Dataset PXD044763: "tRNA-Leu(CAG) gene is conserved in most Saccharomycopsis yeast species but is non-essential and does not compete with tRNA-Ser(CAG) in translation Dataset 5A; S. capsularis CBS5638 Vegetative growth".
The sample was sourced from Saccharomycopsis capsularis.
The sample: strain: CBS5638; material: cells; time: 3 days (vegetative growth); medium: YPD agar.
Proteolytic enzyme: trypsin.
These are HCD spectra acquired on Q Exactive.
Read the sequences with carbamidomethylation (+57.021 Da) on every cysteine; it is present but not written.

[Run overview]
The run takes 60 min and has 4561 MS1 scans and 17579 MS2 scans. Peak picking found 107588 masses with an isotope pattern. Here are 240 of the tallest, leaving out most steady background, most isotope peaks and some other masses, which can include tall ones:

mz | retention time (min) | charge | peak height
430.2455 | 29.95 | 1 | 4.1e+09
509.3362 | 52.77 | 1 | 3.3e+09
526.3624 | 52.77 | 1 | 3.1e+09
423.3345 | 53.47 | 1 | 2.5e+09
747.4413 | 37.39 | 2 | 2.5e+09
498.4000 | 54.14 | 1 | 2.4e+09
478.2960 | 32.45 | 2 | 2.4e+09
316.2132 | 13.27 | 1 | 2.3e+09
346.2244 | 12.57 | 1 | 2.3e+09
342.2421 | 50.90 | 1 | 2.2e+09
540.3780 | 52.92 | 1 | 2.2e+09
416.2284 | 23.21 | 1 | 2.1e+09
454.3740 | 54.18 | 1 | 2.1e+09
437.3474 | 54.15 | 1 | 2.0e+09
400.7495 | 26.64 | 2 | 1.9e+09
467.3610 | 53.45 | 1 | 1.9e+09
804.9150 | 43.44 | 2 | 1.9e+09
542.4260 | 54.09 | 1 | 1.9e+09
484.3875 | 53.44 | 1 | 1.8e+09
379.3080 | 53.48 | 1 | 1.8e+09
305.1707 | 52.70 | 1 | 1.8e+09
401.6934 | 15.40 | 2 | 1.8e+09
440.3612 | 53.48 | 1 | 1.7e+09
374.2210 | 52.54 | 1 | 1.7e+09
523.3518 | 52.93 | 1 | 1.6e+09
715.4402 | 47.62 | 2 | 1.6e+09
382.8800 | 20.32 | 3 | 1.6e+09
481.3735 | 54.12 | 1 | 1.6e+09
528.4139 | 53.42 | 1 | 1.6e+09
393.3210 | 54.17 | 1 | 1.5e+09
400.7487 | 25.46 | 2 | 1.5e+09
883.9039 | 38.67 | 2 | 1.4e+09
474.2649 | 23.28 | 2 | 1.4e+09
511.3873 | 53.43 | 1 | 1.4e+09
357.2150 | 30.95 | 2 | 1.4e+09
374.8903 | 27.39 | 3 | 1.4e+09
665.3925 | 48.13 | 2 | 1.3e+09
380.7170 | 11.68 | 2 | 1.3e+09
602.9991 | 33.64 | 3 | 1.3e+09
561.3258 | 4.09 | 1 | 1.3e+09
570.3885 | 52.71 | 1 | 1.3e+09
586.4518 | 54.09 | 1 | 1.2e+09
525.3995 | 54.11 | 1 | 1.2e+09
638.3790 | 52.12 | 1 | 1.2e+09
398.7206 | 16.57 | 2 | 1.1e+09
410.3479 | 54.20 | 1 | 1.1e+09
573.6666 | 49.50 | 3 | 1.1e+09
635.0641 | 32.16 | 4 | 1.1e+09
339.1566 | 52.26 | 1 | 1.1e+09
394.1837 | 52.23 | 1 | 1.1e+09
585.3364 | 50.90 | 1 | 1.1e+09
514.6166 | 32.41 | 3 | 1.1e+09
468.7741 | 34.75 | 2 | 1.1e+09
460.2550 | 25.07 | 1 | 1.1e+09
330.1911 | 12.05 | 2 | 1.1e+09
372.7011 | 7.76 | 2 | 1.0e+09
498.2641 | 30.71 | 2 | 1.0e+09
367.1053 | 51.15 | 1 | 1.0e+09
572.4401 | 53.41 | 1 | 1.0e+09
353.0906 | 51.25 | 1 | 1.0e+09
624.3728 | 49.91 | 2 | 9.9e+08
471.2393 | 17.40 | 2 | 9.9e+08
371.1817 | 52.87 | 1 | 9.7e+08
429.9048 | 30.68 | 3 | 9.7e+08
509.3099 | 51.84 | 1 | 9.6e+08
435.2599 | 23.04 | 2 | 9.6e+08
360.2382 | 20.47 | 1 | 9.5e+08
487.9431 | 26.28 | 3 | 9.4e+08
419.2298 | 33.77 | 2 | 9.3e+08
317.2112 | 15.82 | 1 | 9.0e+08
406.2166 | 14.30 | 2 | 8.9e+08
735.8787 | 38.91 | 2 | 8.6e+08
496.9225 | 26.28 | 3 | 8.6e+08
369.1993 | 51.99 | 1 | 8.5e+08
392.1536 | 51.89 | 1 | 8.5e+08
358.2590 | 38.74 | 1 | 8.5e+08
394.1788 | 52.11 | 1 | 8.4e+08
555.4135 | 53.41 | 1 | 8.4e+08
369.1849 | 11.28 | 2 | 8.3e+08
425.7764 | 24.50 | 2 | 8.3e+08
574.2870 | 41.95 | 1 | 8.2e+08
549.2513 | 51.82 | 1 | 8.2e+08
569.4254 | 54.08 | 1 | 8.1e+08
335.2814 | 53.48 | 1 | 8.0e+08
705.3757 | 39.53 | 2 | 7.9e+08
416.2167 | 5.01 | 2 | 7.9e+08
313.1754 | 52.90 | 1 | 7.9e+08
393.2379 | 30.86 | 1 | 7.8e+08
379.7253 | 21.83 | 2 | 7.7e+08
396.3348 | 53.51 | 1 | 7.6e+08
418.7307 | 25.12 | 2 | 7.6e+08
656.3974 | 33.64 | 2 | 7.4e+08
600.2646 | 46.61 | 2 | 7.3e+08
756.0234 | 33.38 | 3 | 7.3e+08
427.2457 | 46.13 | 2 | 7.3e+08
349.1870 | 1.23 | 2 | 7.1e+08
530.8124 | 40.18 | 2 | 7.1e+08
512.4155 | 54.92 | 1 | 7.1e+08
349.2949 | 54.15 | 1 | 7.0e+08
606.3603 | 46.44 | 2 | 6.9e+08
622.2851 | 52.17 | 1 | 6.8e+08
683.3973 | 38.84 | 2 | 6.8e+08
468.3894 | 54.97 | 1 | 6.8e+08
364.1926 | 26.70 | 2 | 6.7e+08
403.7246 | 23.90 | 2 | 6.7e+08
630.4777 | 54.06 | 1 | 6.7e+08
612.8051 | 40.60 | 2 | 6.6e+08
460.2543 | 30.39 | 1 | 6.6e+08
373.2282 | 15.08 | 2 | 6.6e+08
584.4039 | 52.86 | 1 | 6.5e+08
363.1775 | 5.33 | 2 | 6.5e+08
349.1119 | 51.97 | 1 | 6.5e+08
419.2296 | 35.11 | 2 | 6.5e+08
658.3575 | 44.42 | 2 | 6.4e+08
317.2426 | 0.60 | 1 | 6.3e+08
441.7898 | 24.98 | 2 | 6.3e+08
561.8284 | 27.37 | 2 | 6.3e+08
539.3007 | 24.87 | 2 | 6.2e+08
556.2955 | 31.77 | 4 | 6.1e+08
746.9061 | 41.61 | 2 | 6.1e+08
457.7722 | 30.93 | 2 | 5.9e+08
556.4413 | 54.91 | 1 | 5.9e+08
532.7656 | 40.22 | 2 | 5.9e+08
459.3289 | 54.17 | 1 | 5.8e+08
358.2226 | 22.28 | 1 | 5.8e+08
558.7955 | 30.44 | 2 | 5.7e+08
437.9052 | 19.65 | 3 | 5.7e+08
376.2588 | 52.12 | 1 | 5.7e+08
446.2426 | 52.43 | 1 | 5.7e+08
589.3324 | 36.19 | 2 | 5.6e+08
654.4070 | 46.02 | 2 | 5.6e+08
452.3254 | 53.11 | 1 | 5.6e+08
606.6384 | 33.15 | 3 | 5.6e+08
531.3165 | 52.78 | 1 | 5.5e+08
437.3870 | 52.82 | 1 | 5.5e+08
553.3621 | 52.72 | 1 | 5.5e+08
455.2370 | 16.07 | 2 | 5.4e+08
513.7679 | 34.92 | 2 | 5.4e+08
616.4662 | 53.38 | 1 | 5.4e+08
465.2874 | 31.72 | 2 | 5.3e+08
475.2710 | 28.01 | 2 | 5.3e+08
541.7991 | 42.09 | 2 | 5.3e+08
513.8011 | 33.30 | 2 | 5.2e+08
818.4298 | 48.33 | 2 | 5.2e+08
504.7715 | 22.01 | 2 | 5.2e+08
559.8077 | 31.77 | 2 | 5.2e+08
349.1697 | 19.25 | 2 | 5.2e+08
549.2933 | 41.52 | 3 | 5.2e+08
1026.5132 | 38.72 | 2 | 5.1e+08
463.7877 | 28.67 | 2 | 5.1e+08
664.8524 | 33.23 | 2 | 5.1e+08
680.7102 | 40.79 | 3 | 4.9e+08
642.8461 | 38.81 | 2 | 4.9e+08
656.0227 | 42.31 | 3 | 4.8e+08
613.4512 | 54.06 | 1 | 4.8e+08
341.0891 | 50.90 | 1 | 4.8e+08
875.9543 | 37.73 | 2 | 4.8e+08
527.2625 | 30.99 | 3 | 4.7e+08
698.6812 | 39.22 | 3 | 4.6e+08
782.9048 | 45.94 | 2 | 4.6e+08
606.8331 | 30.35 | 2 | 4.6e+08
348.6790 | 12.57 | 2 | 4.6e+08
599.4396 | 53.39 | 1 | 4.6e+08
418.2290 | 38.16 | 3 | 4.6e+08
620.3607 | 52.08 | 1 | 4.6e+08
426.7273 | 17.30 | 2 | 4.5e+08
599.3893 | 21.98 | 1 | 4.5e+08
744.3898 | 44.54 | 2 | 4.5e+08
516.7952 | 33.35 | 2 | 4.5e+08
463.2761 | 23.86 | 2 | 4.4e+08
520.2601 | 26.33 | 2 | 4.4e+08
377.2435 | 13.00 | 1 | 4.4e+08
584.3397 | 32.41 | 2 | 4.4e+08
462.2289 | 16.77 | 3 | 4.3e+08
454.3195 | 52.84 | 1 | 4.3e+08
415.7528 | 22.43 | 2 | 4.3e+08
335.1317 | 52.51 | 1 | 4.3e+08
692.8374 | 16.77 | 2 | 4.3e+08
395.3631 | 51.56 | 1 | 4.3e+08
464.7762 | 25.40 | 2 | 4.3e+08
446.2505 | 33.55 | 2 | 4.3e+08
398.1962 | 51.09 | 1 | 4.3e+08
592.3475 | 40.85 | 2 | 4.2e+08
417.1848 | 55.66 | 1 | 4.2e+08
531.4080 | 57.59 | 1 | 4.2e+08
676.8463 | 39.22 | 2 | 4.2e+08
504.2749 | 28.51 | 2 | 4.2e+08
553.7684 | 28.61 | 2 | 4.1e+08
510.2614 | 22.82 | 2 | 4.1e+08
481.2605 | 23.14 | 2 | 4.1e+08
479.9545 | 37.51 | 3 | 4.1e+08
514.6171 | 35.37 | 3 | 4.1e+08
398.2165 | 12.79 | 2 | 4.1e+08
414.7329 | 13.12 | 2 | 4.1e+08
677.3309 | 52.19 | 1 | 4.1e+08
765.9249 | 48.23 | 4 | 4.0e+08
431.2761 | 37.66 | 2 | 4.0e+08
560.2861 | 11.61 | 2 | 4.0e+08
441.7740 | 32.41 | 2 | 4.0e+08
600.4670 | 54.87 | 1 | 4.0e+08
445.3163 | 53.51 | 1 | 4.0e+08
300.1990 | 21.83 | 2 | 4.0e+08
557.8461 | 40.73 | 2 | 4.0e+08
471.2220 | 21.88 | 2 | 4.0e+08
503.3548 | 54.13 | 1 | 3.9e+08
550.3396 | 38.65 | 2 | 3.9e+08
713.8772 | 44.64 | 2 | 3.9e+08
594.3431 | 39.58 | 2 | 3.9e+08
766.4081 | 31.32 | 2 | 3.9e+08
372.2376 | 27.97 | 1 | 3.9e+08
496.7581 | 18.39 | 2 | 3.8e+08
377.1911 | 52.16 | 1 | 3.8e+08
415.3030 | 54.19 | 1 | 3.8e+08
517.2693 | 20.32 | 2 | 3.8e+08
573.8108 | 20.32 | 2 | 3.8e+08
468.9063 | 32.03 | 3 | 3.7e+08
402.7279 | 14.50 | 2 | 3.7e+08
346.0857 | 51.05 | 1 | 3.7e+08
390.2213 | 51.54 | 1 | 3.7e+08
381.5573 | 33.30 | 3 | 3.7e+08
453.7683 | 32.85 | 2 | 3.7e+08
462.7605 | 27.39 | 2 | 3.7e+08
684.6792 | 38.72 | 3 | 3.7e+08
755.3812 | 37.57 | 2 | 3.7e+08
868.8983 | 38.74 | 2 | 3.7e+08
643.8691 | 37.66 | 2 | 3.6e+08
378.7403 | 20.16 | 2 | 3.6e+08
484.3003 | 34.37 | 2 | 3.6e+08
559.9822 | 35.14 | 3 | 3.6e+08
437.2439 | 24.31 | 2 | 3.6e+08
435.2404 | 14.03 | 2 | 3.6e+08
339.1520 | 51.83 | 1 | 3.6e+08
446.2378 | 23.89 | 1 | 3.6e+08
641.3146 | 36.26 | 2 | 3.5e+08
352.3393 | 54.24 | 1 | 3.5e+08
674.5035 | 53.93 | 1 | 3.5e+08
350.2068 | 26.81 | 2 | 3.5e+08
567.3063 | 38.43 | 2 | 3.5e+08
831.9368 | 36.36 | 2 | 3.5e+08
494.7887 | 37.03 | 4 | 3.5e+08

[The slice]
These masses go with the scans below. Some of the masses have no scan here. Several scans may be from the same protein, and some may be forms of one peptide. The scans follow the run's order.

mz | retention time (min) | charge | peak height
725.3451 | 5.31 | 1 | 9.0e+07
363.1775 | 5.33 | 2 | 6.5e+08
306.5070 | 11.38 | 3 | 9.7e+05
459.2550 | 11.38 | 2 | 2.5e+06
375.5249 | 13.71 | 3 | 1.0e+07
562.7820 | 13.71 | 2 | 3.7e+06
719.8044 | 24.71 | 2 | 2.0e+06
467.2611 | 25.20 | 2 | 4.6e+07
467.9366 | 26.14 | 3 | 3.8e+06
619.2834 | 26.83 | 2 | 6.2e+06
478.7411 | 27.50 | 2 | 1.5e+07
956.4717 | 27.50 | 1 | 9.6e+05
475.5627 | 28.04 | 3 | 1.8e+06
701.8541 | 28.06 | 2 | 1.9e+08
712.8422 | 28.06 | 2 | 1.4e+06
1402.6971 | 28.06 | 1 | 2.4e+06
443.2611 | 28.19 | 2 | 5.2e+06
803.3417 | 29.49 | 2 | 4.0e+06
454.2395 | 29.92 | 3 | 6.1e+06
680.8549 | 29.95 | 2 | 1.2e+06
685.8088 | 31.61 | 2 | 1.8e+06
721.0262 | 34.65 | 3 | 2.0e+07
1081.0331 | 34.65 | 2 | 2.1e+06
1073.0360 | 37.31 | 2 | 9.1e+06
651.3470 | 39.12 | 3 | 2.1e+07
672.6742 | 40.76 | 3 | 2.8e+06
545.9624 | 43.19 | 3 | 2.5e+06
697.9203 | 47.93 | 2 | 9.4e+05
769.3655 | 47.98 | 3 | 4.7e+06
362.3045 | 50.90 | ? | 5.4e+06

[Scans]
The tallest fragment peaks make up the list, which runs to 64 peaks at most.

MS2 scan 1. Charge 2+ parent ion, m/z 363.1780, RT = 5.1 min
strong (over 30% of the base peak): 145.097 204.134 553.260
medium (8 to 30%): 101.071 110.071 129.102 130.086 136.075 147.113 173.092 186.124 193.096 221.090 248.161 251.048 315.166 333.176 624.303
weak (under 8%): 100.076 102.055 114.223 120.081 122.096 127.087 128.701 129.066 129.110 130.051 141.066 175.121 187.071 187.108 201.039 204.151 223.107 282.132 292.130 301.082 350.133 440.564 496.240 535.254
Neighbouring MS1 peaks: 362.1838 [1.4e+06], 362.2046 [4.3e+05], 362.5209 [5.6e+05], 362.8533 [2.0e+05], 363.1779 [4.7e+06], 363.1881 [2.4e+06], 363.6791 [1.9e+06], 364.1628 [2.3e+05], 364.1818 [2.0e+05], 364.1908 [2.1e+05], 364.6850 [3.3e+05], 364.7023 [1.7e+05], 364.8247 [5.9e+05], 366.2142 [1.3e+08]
Hits:
* TAGYEGK: 99%
Peaks accounted for: 147.113 y1+; 204.134 y2+; 333.176 y3+; 496.240 y4+; 553.260 y5+; 624.303 y6+; 173.092 b2+; 129.102 y1-H2O+; 130.086 y1-NH3+; 186.124 y2-H2O+; 187.108 y2-NH3+; 315.166 y3-H2O+; 535.254 y5-H2O+; 145.097 a2+; 101.071 AG-CO internal; 129.066 AG internal; 187.071 EG internal; 193.096 GY-CO internal; 221.090 GY internal; 292.130 AGY internal; 350.133 GYE internal; 102.055 Imm-E; 136.075 Imm-Y

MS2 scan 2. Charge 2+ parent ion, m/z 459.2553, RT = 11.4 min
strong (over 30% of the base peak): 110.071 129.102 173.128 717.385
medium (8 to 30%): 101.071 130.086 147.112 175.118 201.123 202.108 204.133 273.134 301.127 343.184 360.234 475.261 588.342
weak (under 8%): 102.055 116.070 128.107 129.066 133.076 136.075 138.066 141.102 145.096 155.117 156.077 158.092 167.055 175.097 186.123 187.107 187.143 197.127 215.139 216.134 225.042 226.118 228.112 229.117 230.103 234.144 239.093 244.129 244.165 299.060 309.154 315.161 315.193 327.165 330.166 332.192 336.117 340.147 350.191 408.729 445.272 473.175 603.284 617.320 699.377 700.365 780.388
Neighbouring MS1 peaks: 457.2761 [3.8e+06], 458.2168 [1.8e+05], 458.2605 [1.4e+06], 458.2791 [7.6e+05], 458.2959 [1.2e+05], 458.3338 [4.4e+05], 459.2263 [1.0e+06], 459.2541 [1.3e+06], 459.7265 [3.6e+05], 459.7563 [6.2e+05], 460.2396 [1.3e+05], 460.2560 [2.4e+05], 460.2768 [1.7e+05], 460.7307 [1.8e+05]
Hits:
* TVEIDGKR: 99%
Peaks accounted for: 175.118 y1+; 360.234 y3+; 475.261 y4+; 588.342 y5+; 717.385 y6+; 408.729 y7++; 201.123 b2+; 330.166 b3+; 158.092 y1-NH3+; 699.377 y6-H2O+; 700.365 y6-NH3+; 350.191 y6-H2O++; 173.128 a2+; 186.123 GK internal; 229.117 VE internal; 102.055 Imm-E

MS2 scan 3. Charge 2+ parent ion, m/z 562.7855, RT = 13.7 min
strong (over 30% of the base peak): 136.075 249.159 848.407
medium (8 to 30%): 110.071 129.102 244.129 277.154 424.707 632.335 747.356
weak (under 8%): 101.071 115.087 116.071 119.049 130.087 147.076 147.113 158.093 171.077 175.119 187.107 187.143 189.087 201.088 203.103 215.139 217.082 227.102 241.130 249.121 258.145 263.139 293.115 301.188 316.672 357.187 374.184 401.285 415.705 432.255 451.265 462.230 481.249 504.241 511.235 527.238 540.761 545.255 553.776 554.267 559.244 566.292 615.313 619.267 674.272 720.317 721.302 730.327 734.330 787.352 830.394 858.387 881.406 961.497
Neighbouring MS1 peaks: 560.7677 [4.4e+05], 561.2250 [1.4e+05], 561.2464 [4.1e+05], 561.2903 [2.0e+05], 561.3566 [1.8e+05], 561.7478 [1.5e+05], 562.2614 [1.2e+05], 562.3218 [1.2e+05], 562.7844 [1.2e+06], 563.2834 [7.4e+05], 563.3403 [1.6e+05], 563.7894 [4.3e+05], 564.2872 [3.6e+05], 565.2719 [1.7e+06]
Hits:
* YLTDAEREK: 85%
* other: 15%
Peaks accounted for: 147.113 y1+; 432.255 y3+; 632.335 y5+; 316.672 y5++; 747.356 y6+; 374.184 y6++; 848.407 y7+; 424.707 y7++; 961.497 y8+; 481.249 y8++; 277.154 b2+; 129.102 y1-H2O+; 130.087 y1-NH3+; 258.145 y2-H2O+; 615.313 y5-NH3+; 730.327 y6-NH3+; 830.394 y7-H2O+; 415.705 y7-H2O++; 249.159 a2+; 553.776 precursor-H2O++; 554.267 precursor-NH3++; 187.143 LT-CO internal; 189.087 TD-CO internal; 201.088 AE internal; 215.139 LT internal; 217.082 TD internal; 357.187 AER internal; 136.075 Imm-Y

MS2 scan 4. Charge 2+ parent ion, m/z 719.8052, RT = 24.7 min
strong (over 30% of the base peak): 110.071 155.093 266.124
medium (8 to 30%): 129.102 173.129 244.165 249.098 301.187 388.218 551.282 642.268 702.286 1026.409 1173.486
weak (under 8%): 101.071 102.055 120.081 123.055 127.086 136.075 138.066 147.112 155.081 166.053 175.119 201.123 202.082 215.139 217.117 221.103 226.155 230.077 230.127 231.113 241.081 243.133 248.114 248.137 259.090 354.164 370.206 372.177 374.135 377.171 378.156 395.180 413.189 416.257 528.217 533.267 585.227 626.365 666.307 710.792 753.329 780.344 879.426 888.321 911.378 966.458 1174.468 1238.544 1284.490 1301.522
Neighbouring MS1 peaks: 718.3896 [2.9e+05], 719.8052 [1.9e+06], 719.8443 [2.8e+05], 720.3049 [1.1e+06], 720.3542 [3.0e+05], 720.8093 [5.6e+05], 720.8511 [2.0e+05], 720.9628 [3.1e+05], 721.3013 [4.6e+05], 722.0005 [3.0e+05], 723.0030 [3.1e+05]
Hits:
* HQFDMNDYSGPK: 99%
Peaks accounted for: 147.112 y1+; 244.165 y2+; 301.187 y3+; 388.218 y4+; 551.282 y5+; 666.307 y6+; 780.344 y7+; 911.378 y8+; 1026.409 y9+; 1173.486 y10+; 266.124 b2+; 413.189 b3+; 528.217 b4+; 888.321 b7+; 129.102 y1-H2O+; 226.155 y2-H2O+; 370.206 y4-H2O+; 533.267 y5-H2O+; 642.268 y11-H2O++; 248.114 b2-H2O+; 249.098 b2-NH3+; 395.180 b3-H2O+; 710.792 precursor-H2O++; 127.086 GP-CO internal; 155.081 GP internal; 202.082 ND-CO internal; 230.077 ND internal; 101.071 Imm-Q; 110.071 Imm-H; 120.081 Imm-F; 136.075 Imm-Y

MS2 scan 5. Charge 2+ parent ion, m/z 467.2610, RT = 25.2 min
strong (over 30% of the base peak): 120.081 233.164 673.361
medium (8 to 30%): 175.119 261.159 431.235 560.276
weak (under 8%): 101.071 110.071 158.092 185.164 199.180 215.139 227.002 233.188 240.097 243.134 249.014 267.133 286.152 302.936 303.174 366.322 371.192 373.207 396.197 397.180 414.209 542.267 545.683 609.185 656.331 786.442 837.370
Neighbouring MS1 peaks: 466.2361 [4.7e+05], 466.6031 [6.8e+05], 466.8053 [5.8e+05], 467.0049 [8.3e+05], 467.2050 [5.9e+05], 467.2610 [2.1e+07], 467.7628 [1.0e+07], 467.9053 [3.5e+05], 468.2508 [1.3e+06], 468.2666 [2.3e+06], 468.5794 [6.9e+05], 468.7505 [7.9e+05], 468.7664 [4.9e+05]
Hits:
* FILEQQR: 99%
Peaks accounted for: 175.119 y1+; 303.174 y2+; 431.235 y3+; 560.276 y4+; 673.361 y5+; 786.442 y6+; 261.159 b2+; 158.092 y1-NH3+; 286.152 y2-NH3+; 414.209 y3-NH3+; 542.267 y4-H2O+; 656.331 y5-NH3+; 233.164 a2+; 215.139 LE-CO internal; 243.134 LE internal; 371.192 LEQ internal; 101.071 Imm-Q; 120.081 Imm-F

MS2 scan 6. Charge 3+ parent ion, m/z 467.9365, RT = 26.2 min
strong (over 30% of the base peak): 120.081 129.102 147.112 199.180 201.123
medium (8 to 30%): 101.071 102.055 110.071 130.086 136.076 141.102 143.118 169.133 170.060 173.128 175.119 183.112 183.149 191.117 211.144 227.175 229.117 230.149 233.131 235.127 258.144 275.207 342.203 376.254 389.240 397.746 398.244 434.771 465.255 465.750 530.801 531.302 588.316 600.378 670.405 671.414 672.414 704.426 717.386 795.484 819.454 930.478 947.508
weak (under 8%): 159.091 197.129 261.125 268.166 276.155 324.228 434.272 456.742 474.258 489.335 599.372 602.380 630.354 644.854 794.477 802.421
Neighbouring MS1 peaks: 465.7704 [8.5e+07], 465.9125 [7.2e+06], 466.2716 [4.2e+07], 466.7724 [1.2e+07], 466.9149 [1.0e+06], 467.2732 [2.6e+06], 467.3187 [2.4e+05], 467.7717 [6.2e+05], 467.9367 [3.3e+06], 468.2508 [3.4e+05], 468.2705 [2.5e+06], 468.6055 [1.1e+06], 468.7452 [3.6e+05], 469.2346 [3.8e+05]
Hits:
* IIDLQDNTITKK: 99%
Peaks accounted for: 147.112 y1+; 275.207 y2+; 376.254 y3+; 489.335 y4+; 704.426 y6+; 819.454 y7+; 947.508 y8+; 474.258 y8++; 530.801 y9++; 588.316 y10++; 644.854 y11++; 227.175 b2+; 342.203 b3+; 129.102 y1-H2O+; 130.086 y1-NH3+; 802.421 y7-NH3+; 930.478 y8-NH3+; 465.255 y8-H2O++; 465.750 y8-NH3++; 199.180 a2+; 101.071 Imm-Q; 531.302 y9++ isotope

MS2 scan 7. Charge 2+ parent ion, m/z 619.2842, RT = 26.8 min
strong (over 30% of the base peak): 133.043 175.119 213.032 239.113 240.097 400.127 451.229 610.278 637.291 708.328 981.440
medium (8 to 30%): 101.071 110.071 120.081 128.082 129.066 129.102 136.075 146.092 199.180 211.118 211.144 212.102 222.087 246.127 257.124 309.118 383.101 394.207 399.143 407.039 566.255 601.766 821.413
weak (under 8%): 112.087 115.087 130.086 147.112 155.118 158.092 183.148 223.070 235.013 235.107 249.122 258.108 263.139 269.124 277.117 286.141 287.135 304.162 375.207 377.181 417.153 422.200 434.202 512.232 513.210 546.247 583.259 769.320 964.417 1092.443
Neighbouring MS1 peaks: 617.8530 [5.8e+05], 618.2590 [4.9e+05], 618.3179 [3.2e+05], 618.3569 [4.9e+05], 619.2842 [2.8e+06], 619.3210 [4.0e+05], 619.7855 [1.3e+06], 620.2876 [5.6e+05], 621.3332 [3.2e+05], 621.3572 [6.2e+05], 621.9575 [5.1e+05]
Hits:
* QQCIAADFER: 99%
Peaks accounted for: 175.119 y1+; 304.162 y2+; 451.229 y3+; 566.255 y4+; 637.291 y5+; 708.328 y6+; 821.413 y7+; 981.440 y8+; 257.124 b2+; 417.153 b3+; 158.092 y1-NH3+; 287.135 y2-NH3+; 434.202 y3-NH3+; 964.417 y8-NH3+; 546.247 y9-H2O++; 239.113 b2-H2O+; 240.097 b2-NH3+; 399.143 b3-H2O+; 400.127 b3-NH3+; 512.232 b4-H2O+; 513.210 b4-NH3+; 583.259 b5-H2O+; 769.320 b7-H2O+; 101.071 a1+; 610.278 precursor-H2O++; 249.122 FE-CO internal; 258.108 AAD internal; 277.117 FE internal; 112.087 Imm-R-NH3; 120.081 Imm-F; 133.043 Imm-C(cam)

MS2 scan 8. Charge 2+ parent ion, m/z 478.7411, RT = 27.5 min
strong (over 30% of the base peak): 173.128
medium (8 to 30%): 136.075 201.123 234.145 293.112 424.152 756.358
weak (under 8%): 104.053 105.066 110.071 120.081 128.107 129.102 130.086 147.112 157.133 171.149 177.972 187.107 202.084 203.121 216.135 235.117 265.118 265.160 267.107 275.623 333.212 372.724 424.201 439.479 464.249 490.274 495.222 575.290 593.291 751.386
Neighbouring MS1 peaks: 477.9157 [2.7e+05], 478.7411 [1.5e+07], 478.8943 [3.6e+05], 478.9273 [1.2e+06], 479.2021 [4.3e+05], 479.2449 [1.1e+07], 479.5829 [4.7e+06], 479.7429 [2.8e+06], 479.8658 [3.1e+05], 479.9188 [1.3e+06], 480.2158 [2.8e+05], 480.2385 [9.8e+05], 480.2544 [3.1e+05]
Hits:
* SIYEMVSK: 95%
Peaks accounted for: 147.112 y1+; 234.145 y2+; 333.212 y3+; 464.249 y4+; 593.291 y5+; 756.358 y6+; 201.123 b2+; 129.102 y1-H2O+; 130.086 y1-NH3+; 216.135 y2-H2O+; 575.290 y5-H2O+; 173.128 a2+; 187.107 VS internal; 265.118 YE-CO internal; 293.112 YE internal; 424.152 YEM internal; 104.053 Imm-M; 136.075 Imm-Y

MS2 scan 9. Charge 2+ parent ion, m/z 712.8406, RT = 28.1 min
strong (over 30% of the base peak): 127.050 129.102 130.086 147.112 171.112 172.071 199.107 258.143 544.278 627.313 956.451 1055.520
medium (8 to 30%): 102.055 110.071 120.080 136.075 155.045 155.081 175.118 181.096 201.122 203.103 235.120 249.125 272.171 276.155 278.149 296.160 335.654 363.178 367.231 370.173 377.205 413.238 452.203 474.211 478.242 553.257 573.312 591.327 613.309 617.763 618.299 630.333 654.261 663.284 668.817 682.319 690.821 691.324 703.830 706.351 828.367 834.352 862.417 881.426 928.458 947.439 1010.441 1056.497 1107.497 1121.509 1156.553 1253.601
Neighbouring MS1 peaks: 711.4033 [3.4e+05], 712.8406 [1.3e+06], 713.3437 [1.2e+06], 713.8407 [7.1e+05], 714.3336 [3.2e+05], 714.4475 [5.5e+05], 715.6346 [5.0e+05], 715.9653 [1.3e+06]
Hits:
* GNPTVEVDLTTEK plus a sodium ion in place of a proton (+21.982 Da), site not determined: 90%
Peaks accounted for: 147.112 y1+; 276.155 y2+; 377.205 y3+; 478.242 y4+; 591.327 y5+; 706.351 y6+; 956.451 y8+; 1055.520 y9+; 1156.553 y10+; 1253.601 y11+; 627.313 y11++; 172.071 b2+; 370.173 b4+; 834.352 b8+; 947.439 b9+; 129.102 y1-H2O+; 130.086 y1-NH3+; 258.143 y2-H2O+; 618.299 y11-H2O++; 155.045 b2-NH3+; 703.830 precursor-H2O++; 171.112 PT-CO internal; 181.096 PT-H2O internal; 199.107 PT internal; 201.122 TV internal; 203.103 TT internal; 102.055 Imm-E

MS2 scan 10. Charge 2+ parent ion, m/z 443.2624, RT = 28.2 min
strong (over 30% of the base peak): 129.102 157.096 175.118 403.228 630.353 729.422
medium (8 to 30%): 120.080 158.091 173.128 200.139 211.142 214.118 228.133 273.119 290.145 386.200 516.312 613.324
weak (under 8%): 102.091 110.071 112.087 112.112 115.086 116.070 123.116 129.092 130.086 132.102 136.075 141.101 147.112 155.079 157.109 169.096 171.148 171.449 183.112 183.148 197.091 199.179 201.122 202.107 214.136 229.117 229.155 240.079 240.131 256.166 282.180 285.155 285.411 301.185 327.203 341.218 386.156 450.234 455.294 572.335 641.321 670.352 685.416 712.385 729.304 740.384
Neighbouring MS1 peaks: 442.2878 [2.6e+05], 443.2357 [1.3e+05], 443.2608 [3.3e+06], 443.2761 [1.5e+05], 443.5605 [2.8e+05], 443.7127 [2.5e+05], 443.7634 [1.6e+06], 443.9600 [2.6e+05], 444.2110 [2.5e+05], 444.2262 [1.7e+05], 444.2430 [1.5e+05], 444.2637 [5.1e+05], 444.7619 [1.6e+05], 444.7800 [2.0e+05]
Hits:
* GVVNIIDR: 99%
Peaks accounted for: 175.118 y1+; 290.145 y2+; 403.228 y3+; 516.312 y4+; 630.353 y5+; 729.422 y6+; 157.096 b2+; 256.166 b3+; 157.109 y1-H2O+; 158.091 y1-NH3+; 273.119 y2-NH3+; 386.200 y3-NH3+; 613.324 y5-NH3+; 129.102 a2+; 200.139 NI-CO internal; 201.122 ID-CO internal; 214.118 VN internal; 228.133 NI internal; 229.117 ID internal; 327.203 VNI internal; 341.218 NII internal; 112.087 Imm-R-NH3

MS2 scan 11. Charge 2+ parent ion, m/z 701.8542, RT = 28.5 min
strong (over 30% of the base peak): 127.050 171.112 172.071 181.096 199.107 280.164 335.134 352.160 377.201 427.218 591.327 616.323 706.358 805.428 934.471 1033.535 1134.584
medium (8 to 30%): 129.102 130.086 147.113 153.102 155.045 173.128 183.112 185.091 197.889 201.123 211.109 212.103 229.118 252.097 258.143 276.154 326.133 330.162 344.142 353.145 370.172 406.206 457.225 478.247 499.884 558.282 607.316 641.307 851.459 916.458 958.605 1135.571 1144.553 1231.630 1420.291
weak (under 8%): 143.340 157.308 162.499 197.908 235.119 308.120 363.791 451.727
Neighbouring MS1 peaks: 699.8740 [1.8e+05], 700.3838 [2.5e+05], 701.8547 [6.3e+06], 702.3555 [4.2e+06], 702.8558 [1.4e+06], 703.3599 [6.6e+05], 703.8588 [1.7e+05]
Against scan 9, this peptide measures about 21.97 Da lighter. The peaks in common include that scan's b2+, b4+, y1+, y2+, y3+, y4+, y5+ and y6+. Shifted by that mass, divided by the ion's charge: that scan's y8+ to 934.471, y9+ to 1033.535, y10+ to 1134.584, y11+ to 1231.630, y11++ to 616.323.
Hits:
* GNPTVEVDLTTEK: 99%
Peaks accounted for: 147.113 y1+; 276.154 y2+; 377.201 y3+; 478.247 y4+; 591.327 y5+; 706.358 y6+; 805.428 y7+; 934.471 y8+; 1033.535 y9+; 1134.584 y10+; 1231.630 y11+; 616.323 y11++; 172.071 b2+; 370.172 b4+; 129.102 y1-H2O+; 130.086 y1-NH3+; 258.143 y2-H2O+; 916.458 y8-H2O+; 607.316 y11-H2O++; 155.045 b2-NH3+; 252.097 b3-NH3+; 352.160 b4-H2O+; 353.145 b4-NH3+; 171.112 PT-CO internal; 173.128 TV-CO internal; 181.096 PT-H2O internal; 183.112 TV-H2O internal; 199.107 PT internal; 201.123 TV internal; 211.109 VE-H2O internal; 212.103 NP internal; 229.118 VE internal; 326.133 EVD-H2O internal; 330.162 TVE internal; 344.142 EVD internal; 427.218 PTVE internal; 457.225 EVDL internal; 641.307 PTVEVD internal

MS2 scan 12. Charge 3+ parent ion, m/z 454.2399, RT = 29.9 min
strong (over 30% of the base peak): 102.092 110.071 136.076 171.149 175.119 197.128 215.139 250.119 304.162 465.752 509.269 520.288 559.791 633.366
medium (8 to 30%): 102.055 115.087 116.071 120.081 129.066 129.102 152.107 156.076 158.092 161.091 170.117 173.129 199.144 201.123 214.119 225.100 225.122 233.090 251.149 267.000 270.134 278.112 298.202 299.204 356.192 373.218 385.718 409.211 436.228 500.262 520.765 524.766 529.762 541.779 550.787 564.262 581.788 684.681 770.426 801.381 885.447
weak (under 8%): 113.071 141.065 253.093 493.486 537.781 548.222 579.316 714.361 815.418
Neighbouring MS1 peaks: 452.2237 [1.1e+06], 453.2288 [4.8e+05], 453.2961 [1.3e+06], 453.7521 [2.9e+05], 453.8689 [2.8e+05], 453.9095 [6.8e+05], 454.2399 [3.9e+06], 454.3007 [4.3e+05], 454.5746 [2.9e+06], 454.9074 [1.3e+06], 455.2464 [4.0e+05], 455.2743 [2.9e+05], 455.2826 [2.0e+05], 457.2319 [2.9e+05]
Hits:
* VVNYN(deam)HLFPTR: 95%
Peaks accounted for: 175.119 y1+; 373.218 y3+; 520.288 y4+; 633.366 y5+; 770.426 y6+; 385.718 y6++; 885.447 y7+; 524.766 y8++; 581.788 y9++; 199.144 b2+; 158.092 y1-NH3+; 356.192 y3-NH3+; 171.149 a2+; 110.071 Imm-H; 120.081 Imm-F; 136.076 Imm-Y

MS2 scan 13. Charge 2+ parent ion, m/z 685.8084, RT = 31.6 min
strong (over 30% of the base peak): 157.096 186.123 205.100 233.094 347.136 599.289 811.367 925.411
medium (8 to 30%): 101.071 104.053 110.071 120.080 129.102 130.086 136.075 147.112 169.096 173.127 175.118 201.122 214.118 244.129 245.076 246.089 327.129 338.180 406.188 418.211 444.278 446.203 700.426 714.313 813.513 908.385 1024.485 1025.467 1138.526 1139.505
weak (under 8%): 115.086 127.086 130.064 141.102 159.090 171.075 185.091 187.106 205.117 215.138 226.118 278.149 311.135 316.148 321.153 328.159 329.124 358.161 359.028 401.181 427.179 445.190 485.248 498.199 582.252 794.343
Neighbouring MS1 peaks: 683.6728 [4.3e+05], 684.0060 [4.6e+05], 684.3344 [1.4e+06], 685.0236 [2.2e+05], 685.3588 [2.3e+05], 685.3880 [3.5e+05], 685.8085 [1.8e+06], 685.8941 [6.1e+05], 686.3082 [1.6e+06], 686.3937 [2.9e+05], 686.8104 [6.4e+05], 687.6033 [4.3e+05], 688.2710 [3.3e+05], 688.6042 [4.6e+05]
Hits:
* TMNVNPDNFYR: 99%
Peaks accounted for: 175.118 y1+; 338.180 y2+; 485.248 y3+; 599.289 y4+; 714.313 y5+; 811.367 y6+; 406.188 y6++; 925.411 y7+; 1024.485 y8+; 1138.526 y9+; 233.094 b2+; 347.136 b3+; 446.203 b4+; 321.153 y2-NH3+; 794.343 y6-NH3+; 908.385 y7-NH3+; 329.124 b3-H2O+; 205.100 a2+; 418.211 a4+; 186.123 NV-CO internal; 214.118 NV internal; 246.089 MN internal; 311.135 FY internal; 327.129 NPD internal; 328.159 NVN internal; 104.053 Imm-M; 120.080 Imm-F; 136.075 Imm-Y

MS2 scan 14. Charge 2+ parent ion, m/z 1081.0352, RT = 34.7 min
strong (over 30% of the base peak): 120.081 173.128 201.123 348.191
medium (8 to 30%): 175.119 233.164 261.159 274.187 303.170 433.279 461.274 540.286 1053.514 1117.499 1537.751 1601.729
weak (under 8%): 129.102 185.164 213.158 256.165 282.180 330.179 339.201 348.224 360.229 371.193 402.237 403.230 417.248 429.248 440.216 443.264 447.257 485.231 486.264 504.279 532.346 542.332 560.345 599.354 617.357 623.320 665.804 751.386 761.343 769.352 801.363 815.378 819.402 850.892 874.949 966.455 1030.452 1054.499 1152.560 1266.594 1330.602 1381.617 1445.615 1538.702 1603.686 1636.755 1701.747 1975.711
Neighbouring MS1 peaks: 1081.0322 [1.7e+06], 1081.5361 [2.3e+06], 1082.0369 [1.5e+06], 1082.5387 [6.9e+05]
Hits:
* SIFIVGVDNVSSQQM(ox)HEVR: 99%
Peaks accounted for: 175.119 y1+; 274.187 y2+; 403.230 y3+; 540.286 y4+; 815.378 y6+; 1030.452 y8+; 1117.499 y9+; 1330.602 y11+; 665.804 y11++; 1445.615 y12+; 1601.729 y14+; 801.363 y14++; 850.892 y15++; 201.123 b2+; 348.191 b3+; 461.274 b4+; 560.345 b5+; 617.357 b6+; 623.320 y5-CH4SO+; 751.386 y6-CH4SO+; 330.179 b3-H2O+; 443.264 b4-H2O+; 542.332 b5-H2O+; 599.354 b6-H2O+; 173.128 a2+; 433.279 a4+; 532.346 a5+; 185.164 IV-CO internal; 213.158 IV internal; 233.164 IF-CO internal; 256.165 VGV internal; 261.159 IF internal; 360.229 FIV internal; 371.193 VGVD internal; 417.248 FIVG internal; 120.081 Imm-F

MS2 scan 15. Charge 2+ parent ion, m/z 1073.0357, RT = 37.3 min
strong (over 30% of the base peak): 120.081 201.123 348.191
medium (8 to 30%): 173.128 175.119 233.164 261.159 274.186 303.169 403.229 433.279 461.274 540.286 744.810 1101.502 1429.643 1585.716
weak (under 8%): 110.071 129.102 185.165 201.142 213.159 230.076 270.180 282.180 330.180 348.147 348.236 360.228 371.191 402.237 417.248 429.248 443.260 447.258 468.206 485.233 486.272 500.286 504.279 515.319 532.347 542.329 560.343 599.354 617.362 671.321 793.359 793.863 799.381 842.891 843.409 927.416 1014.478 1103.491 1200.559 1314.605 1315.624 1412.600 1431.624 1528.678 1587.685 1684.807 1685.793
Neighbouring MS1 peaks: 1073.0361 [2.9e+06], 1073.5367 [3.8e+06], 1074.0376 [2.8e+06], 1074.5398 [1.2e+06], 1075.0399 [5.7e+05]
Compared with scan 14, the neutral mass is about 16.00 Da lighter. Recurring here: that scan's b3+, b4+, b5+, b6+, y1+, y2+, y3+ and y4+. Moved by the same mass: that scan's y6+ to 799.381, y9+ to 1101.502, y11+ to 1314.605, y12+ to 1429.643, y14+ to 1585.716.
Hits:
* SIFIVGVDNVSSQQMHEVR: 99%
Peaks accounted for: 175.119 y1+; 274.186 y2+; 403.229 y3+; 540.286 y4+; 671.321 y5+; 799.381 y6+; 1014.478 y8+; 1101.502 y9+; 1200.559 y10+; 1314.605 y11+; 1429.643 y12+; 1585.716 y14+; 793.359 y14++; 1684.807 y15+; 842.891 y15++; 201.123 b2+; 348.191 b3+; 461.274 b4+; 560.343 b5+; 617.362 b6+; 1412.600 y12-NH3+; 330.180 b3-H2O+; 443.260 b4-H2O+; 542.329 b5-H2O+; 599.354 b6-H2O+; 173.128 a2+; 433.279 a4+; 532.347 a5+; 185.165 IV-CO internal; 213.159 IV internal; 230.076 DN internal; 233.164 IF-CO internal; 261.159 IF internal; 270.180 IVG internal; 360.228 FIV internal; 371.191 VGVD internal; 417.248 FIVG internal; 110.071 Imm-H; 120.081 Imm-F; 793.863 y14++ isotope

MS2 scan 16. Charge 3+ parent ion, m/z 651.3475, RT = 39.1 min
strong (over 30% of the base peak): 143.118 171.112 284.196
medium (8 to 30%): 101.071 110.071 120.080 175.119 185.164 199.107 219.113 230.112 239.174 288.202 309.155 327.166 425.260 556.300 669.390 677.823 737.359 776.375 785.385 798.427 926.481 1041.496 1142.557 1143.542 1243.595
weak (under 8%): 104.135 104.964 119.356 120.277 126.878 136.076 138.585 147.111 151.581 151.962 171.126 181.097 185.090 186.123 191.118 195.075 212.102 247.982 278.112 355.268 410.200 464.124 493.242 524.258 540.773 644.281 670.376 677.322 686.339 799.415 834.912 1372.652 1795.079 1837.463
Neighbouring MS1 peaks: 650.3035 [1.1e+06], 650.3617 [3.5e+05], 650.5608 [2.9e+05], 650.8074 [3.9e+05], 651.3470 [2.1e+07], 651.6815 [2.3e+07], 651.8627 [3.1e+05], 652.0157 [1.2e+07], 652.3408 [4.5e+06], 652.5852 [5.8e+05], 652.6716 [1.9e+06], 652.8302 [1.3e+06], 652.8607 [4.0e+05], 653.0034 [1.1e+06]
Hits:
* GLLVPTQTTDQELMHIR: 99%
Peaks accounted for: 175.119 y1+; 288.202 y2+; 425.260 y3+; 556.300 y4+; 669.390 y5+; 798.427 y6+; 926.481 y7+; 1142.557 y9+; 1243.595 y10+; 686.339 y11++; 785.385 y13++; 834.912 y14++; 171.112 b2+; 284.196 b3+; 677.322 y11-H2O++; 677.823 y11-NH3++; 776.375 y13-H2O++; 143.118 a2+; 181.097 PT-H2O internal; 199.107 PT internal; 212.102 TQ-H2O internal; 230.112 TQ internal; 309.155 PTQ-H2O internal; 327.166 PTQ internal; 101.071 Imm-Q; 110.071 Imm-H

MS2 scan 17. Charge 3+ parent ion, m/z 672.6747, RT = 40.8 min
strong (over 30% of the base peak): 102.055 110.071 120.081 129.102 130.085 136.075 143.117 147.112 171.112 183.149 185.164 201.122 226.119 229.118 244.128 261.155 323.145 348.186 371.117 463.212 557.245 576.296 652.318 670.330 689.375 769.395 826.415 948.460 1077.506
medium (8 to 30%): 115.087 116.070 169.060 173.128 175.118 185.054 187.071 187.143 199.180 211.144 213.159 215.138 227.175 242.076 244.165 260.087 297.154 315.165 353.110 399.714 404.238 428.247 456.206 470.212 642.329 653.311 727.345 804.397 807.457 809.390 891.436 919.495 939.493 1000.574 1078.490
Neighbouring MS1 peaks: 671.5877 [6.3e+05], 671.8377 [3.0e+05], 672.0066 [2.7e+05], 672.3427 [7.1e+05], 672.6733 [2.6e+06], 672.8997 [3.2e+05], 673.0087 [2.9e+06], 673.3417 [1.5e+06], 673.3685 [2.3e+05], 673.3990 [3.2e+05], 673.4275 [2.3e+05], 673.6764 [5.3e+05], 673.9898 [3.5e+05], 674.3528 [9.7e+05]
Hits:
* ANHFSLVGIEGSDILDSNK: 99%
Peaks accounted for: 147.112 y1+; 261.155 y2+; 348.186 y3+; 463.212 y4+; 576.296 y5+; 689.375 y6+; 804.397 y7+; 891.436 y8+; 948.460 y9+; 1077.506 y10+; 323.145 b3+; 470.212 b4+; 557.245 b5+; 670.330 b6+; 769.395 b7+; 826.415 b8+; 939.493 b9+; 129.102 y1-H2O+; 130.085 y1-NH3+; 244.128 y2-NH3+; 169.060 b2-NH3+; 652.318 b6-H2O+; 809.390 b8-NH3+; 642.329 a6+; 143.117 GI-CO internal; 171.112 GI internal; 173.128 SL-CO internal; 185.164 LV-CO internal; 187.071 EG internal; 199.180 IL-CO internal; 201.122 SL internal; 213.159 LV internal; 227.175 IL internal; 229.118 DI internal; 242.076 GSD-H2O internal; 260.087 GSD internal; 102.055 Imm-E; 110.071 Imm-H; 120.081 Imm-F

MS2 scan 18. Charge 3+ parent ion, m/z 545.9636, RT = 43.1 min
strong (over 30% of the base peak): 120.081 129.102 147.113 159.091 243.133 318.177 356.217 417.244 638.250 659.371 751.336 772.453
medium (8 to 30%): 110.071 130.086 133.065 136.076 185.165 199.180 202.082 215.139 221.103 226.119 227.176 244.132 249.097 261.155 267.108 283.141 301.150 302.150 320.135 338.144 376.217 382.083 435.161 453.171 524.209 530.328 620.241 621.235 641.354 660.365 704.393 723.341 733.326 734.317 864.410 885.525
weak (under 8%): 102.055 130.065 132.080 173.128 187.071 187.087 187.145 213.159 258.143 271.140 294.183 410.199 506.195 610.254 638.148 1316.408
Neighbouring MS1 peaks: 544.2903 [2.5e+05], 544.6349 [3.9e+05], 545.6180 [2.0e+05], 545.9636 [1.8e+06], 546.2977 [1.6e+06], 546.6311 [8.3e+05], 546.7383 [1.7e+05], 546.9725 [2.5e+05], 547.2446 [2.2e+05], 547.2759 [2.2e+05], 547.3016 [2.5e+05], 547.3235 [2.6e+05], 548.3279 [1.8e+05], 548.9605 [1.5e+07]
Hits:
* EHADANIIIELVGNK: 99%
Peaks accounted for: 147.113 y1+; 261.155 y2+; 318.177 y3+; 417.244 y4+; 530.328 y5+; 659.371 y6+; 772.453 y7+; 267.108 b2+; 338.144 b3+; 453.171 b4+; 524.209 b5+; 638.250 b6+; 751.336 b7+; 864.410 b8+; 129.102 y1-H2O+; 130.086 y1-NH3+; 301.150 y3-NH3+; 641.354 y6-H2O+; 249.097 b2-H2O+; 320.135 b3-H2O+; 435.161 b4-H2O+; 506.195 b5-H2O+; 620.241 b6-H2O+; 733.326 b7-H2O+; 102.055 a1+; 610.254 a6+; 723.341 a7+; 185.165 LV-CO internal; 187.071 AD internal; 199.180 II-CO internal; 213.159 LV internal; 215.139 IE-CO internal; 227.176 II internal; 243.133 IE internal; 271.140 VGN internal; 356.217 IIE internal; 110.071 Imm-H

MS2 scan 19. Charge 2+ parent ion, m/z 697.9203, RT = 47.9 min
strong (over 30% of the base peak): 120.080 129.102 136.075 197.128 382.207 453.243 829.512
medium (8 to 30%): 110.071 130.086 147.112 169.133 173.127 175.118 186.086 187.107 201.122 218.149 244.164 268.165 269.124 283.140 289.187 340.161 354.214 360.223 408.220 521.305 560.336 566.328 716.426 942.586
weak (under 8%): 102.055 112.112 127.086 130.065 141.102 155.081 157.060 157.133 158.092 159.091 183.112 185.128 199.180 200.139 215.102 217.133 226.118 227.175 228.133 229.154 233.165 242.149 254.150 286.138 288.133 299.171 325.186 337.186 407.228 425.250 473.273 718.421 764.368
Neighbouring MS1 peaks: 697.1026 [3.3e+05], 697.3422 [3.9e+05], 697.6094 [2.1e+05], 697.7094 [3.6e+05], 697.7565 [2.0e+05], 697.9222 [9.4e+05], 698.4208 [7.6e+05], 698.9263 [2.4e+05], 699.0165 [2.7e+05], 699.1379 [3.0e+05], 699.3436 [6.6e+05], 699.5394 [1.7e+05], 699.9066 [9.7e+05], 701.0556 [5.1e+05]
Hits:
* (+26)-LGANAILGVSLAAAK: 90%
Peaks accounted for: 147.112 y1+; 218.149 y2+; 289.187 y3+; 360.223 y4+; 560.336 y6+; 716.426 y8+; 829.512 y9+; 942.586 y10+; 197.128 b2+; 268.165 b3+; 382.207 b4+; 453.243 b5+; 566.328 b6+; 129.102 y1-H2O+; 130.086 y1-NH3+; 200.139 y2-H2O+; 201.122 y2-NH3+; 718.421 b8-H2O+; 112.112 a1+; 169.133 a2+; 354.214 a4+; 425.250 a5+; 157.133 AI-CO internal; 158.092 AN-CO internal; 185.128 AI internal; 186.086 AN internal; 187.107 VS internal; 199.180 IL-CO internal; 227.175 IL internal; 299.171 NAI internal

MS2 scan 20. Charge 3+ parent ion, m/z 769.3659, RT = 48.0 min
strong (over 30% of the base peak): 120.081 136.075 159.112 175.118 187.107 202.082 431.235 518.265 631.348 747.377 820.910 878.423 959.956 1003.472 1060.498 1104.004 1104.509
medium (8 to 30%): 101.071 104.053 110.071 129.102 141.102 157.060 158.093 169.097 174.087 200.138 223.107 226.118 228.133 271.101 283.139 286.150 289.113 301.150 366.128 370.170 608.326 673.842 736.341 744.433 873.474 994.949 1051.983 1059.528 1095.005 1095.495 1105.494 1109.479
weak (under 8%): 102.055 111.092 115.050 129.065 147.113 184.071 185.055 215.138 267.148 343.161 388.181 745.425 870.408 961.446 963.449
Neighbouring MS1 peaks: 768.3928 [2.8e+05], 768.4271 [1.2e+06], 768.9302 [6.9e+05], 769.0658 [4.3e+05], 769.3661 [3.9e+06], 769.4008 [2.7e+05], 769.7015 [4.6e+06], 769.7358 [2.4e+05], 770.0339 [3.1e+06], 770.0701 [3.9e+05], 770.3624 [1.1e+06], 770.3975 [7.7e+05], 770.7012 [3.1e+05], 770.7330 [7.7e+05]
Hits:
* VSNSYDFFMRGEEILSGAQR: 99%
Peaks accounted for: 175.118 y1+; 431.235 y4+; 518.265 y5+; 631.348 y6+; 744.433 y7+; 873.474 y8+; 1059.528 y10+; 608.326 y11++; 673.842 y12++; 747.377 y13++; 820.910 y14++; 878.423 y15++; 959.956 y16++; 1003.472 y17++; 1060.498 y18++; 1104.004 y19++; 736.341 y19+++; 187.107 b2+; 301.150 b3+; 388.181 b4+; 158.093 y1-NH3+; 286.150 y2-NH3+; 994.949 y17-NH3++; 1051.983 y18-NH3++; 1095.005 y19-H2O++; 1095.495 y19-NH3++; 169.097 b2-H2O+; 283.139 b3-H2O+; 370.170 b4-H2O+; 159.112 a2+; 129.065 GA internal; 174.087 SN-CO internal; 184.071 SN-H2O internal; 202.082 SN internal; 271.101 SNS-H2O internal; 289.113 SNS internal; 366.128 SYD internal; 101.071 Imm-Q; 102.055 Imm-E; 104.053 Imm-M; 120.081 Imm-F; 136.075 Imm-Y; 1104.509 y19++ isotope

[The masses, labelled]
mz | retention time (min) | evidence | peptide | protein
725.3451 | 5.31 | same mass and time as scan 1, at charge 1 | TAGYEGK | phosphopyruvate hydratase (A0AAV5QIS0)
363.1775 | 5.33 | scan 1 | TAGYEGK | phosphopyruvate hydratase (A0AAV5QIS0)
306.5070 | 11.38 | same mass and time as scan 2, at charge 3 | TVEIDGKR | Rab family GTPase (A0AAV5QMN9)
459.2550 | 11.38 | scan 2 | TVEIDGKR | Rab family GTPase (A0AAV5QMN9)
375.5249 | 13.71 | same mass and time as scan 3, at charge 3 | YLTDAEREK | Cyclin-dependent kinases regulatory subunit (A0AAV5QJW8)
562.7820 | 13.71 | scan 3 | YLTDAEREK | Cyclin-dependent kinases regulatory subunit (A0AAV5QJW8)
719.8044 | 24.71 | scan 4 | HQFDMNDYSGPK | Rab family GTPase (A0AAV5QMN9)
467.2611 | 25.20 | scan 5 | FILEQQR | Fructose-1,6-bisphosphatase (A0AAV5QLR1)
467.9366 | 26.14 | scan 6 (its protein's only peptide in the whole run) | IIDLQDNTITKK | GTPase-activating protein (A0AAV5QLS3) (rests on one peptide)
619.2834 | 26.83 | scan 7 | QQCIAADFER | aspartate--tRNA ligase (A0AAV5QMP2)
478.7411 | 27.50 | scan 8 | SIYEMVSK | Rab family GTPase (A0AAV5QMN9)
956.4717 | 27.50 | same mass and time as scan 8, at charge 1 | SIYEMVSK | Rab family GTPase (A0AAV5QMN9)
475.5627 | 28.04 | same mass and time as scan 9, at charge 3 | GNPTVEVDLTTEK with a sodium ion in place of a proton (+21.982 Da); the site is not settled | phosphopyruvate hydratase (A0AAV5QIS0)
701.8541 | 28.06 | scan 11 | GNPTVEVDLTTEK | phosphopyruvate hydratase (A0AAV5QIS0)
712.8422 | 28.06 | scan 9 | GNPTVEVDLTTEK with a sodium ion in place of a proton (+21.982 Da); the site is not settled | phosphopyruvate hydratase (A0AAV5QIS0)
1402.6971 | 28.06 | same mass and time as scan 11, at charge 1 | GNPTVEVDLTTEK | phosphopyruvate hydratase (A0AAV5QIS0)
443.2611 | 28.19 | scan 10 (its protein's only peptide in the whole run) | GVVNIIDR | MEF1 (rests on one peptide)
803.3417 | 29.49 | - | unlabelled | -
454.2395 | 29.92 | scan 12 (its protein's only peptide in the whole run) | VVNYN(deam)HLFPTR | Ribosomal 60S subunit protein L27A (A0AAV5QKB6) (rests on one peptide)
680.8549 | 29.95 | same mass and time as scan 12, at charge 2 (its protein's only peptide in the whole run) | VVNYN(deam)HLFPTR | Ribosomal 60S subunit protein L27A (A0AAV5QKB6) (rests on one peptide)
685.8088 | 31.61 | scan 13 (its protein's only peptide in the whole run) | TMNVNPDNFYR | Sec63 complex subunit (A0AAV5QV23) (rests on one peptide)
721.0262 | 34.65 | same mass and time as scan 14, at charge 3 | SIFIVGVDNVSSQQM(ox)HEVR | 60S acidic ribosomal protein P0 (A0AAV5QWH3)
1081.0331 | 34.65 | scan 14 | SIFIVGVDNVSSQQM(ox)HEVR | 60S acidic ribosomal protein P0 (A0AAV5QWH3)
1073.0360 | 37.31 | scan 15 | SIFIVGVDNVSSQQMHEVR | 60S acidic ribosomal protein P0 (A0AAV5QWH3)
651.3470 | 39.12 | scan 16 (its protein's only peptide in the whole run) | GLLVPTQTTDQELMHIR | TIF6 (rests on one peptide)
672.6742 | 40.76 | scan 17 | ANHFSLVGIEGSDILDSNK | Fimbrin (A0AAV5QNU2)
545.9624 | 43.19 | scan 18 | EHADANIIIELVGNK | Rab family GTPase (A0AAV5QMN9)
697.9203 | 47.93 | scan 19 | (+26)-LGANAILGVSLAAAK | phosphopyruvate hydratase (A0AAV5QIS0)
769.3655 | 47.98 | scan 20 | VSNSYDFFMRGEEILSGAQR | aspartate--tRNA ligase (A0AAV5QMP2)
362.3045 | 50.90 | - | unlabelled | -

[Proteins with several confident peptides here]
- Scans 1, 9, 11 and 19: 3 peptides of phosphopyruvate hydratase (DASC09_020680, A0AAV5QIS0, Saccharomycopsis crataegensis). These scans cover residues 16-28, 106-120 and 234-240 of its 436 residues.
- Scans 2, 4, 8 and 18: 4 peptides of Rab family GTPase (DASC09_030390, A0AAV5QMN9, Saccharomycopsis crataegensis). These scans cover residues 57-64, 116-130 and 176-195 of its 220 residues.
- Scans 7 and 20: 2 peptides of aspartate--tRNA ligase (DASC09_031610, A0AAV5QMP2, Saccharomycopsis crataegensis). These scans cover residues 300-309 and 459-478 of its 550 residues.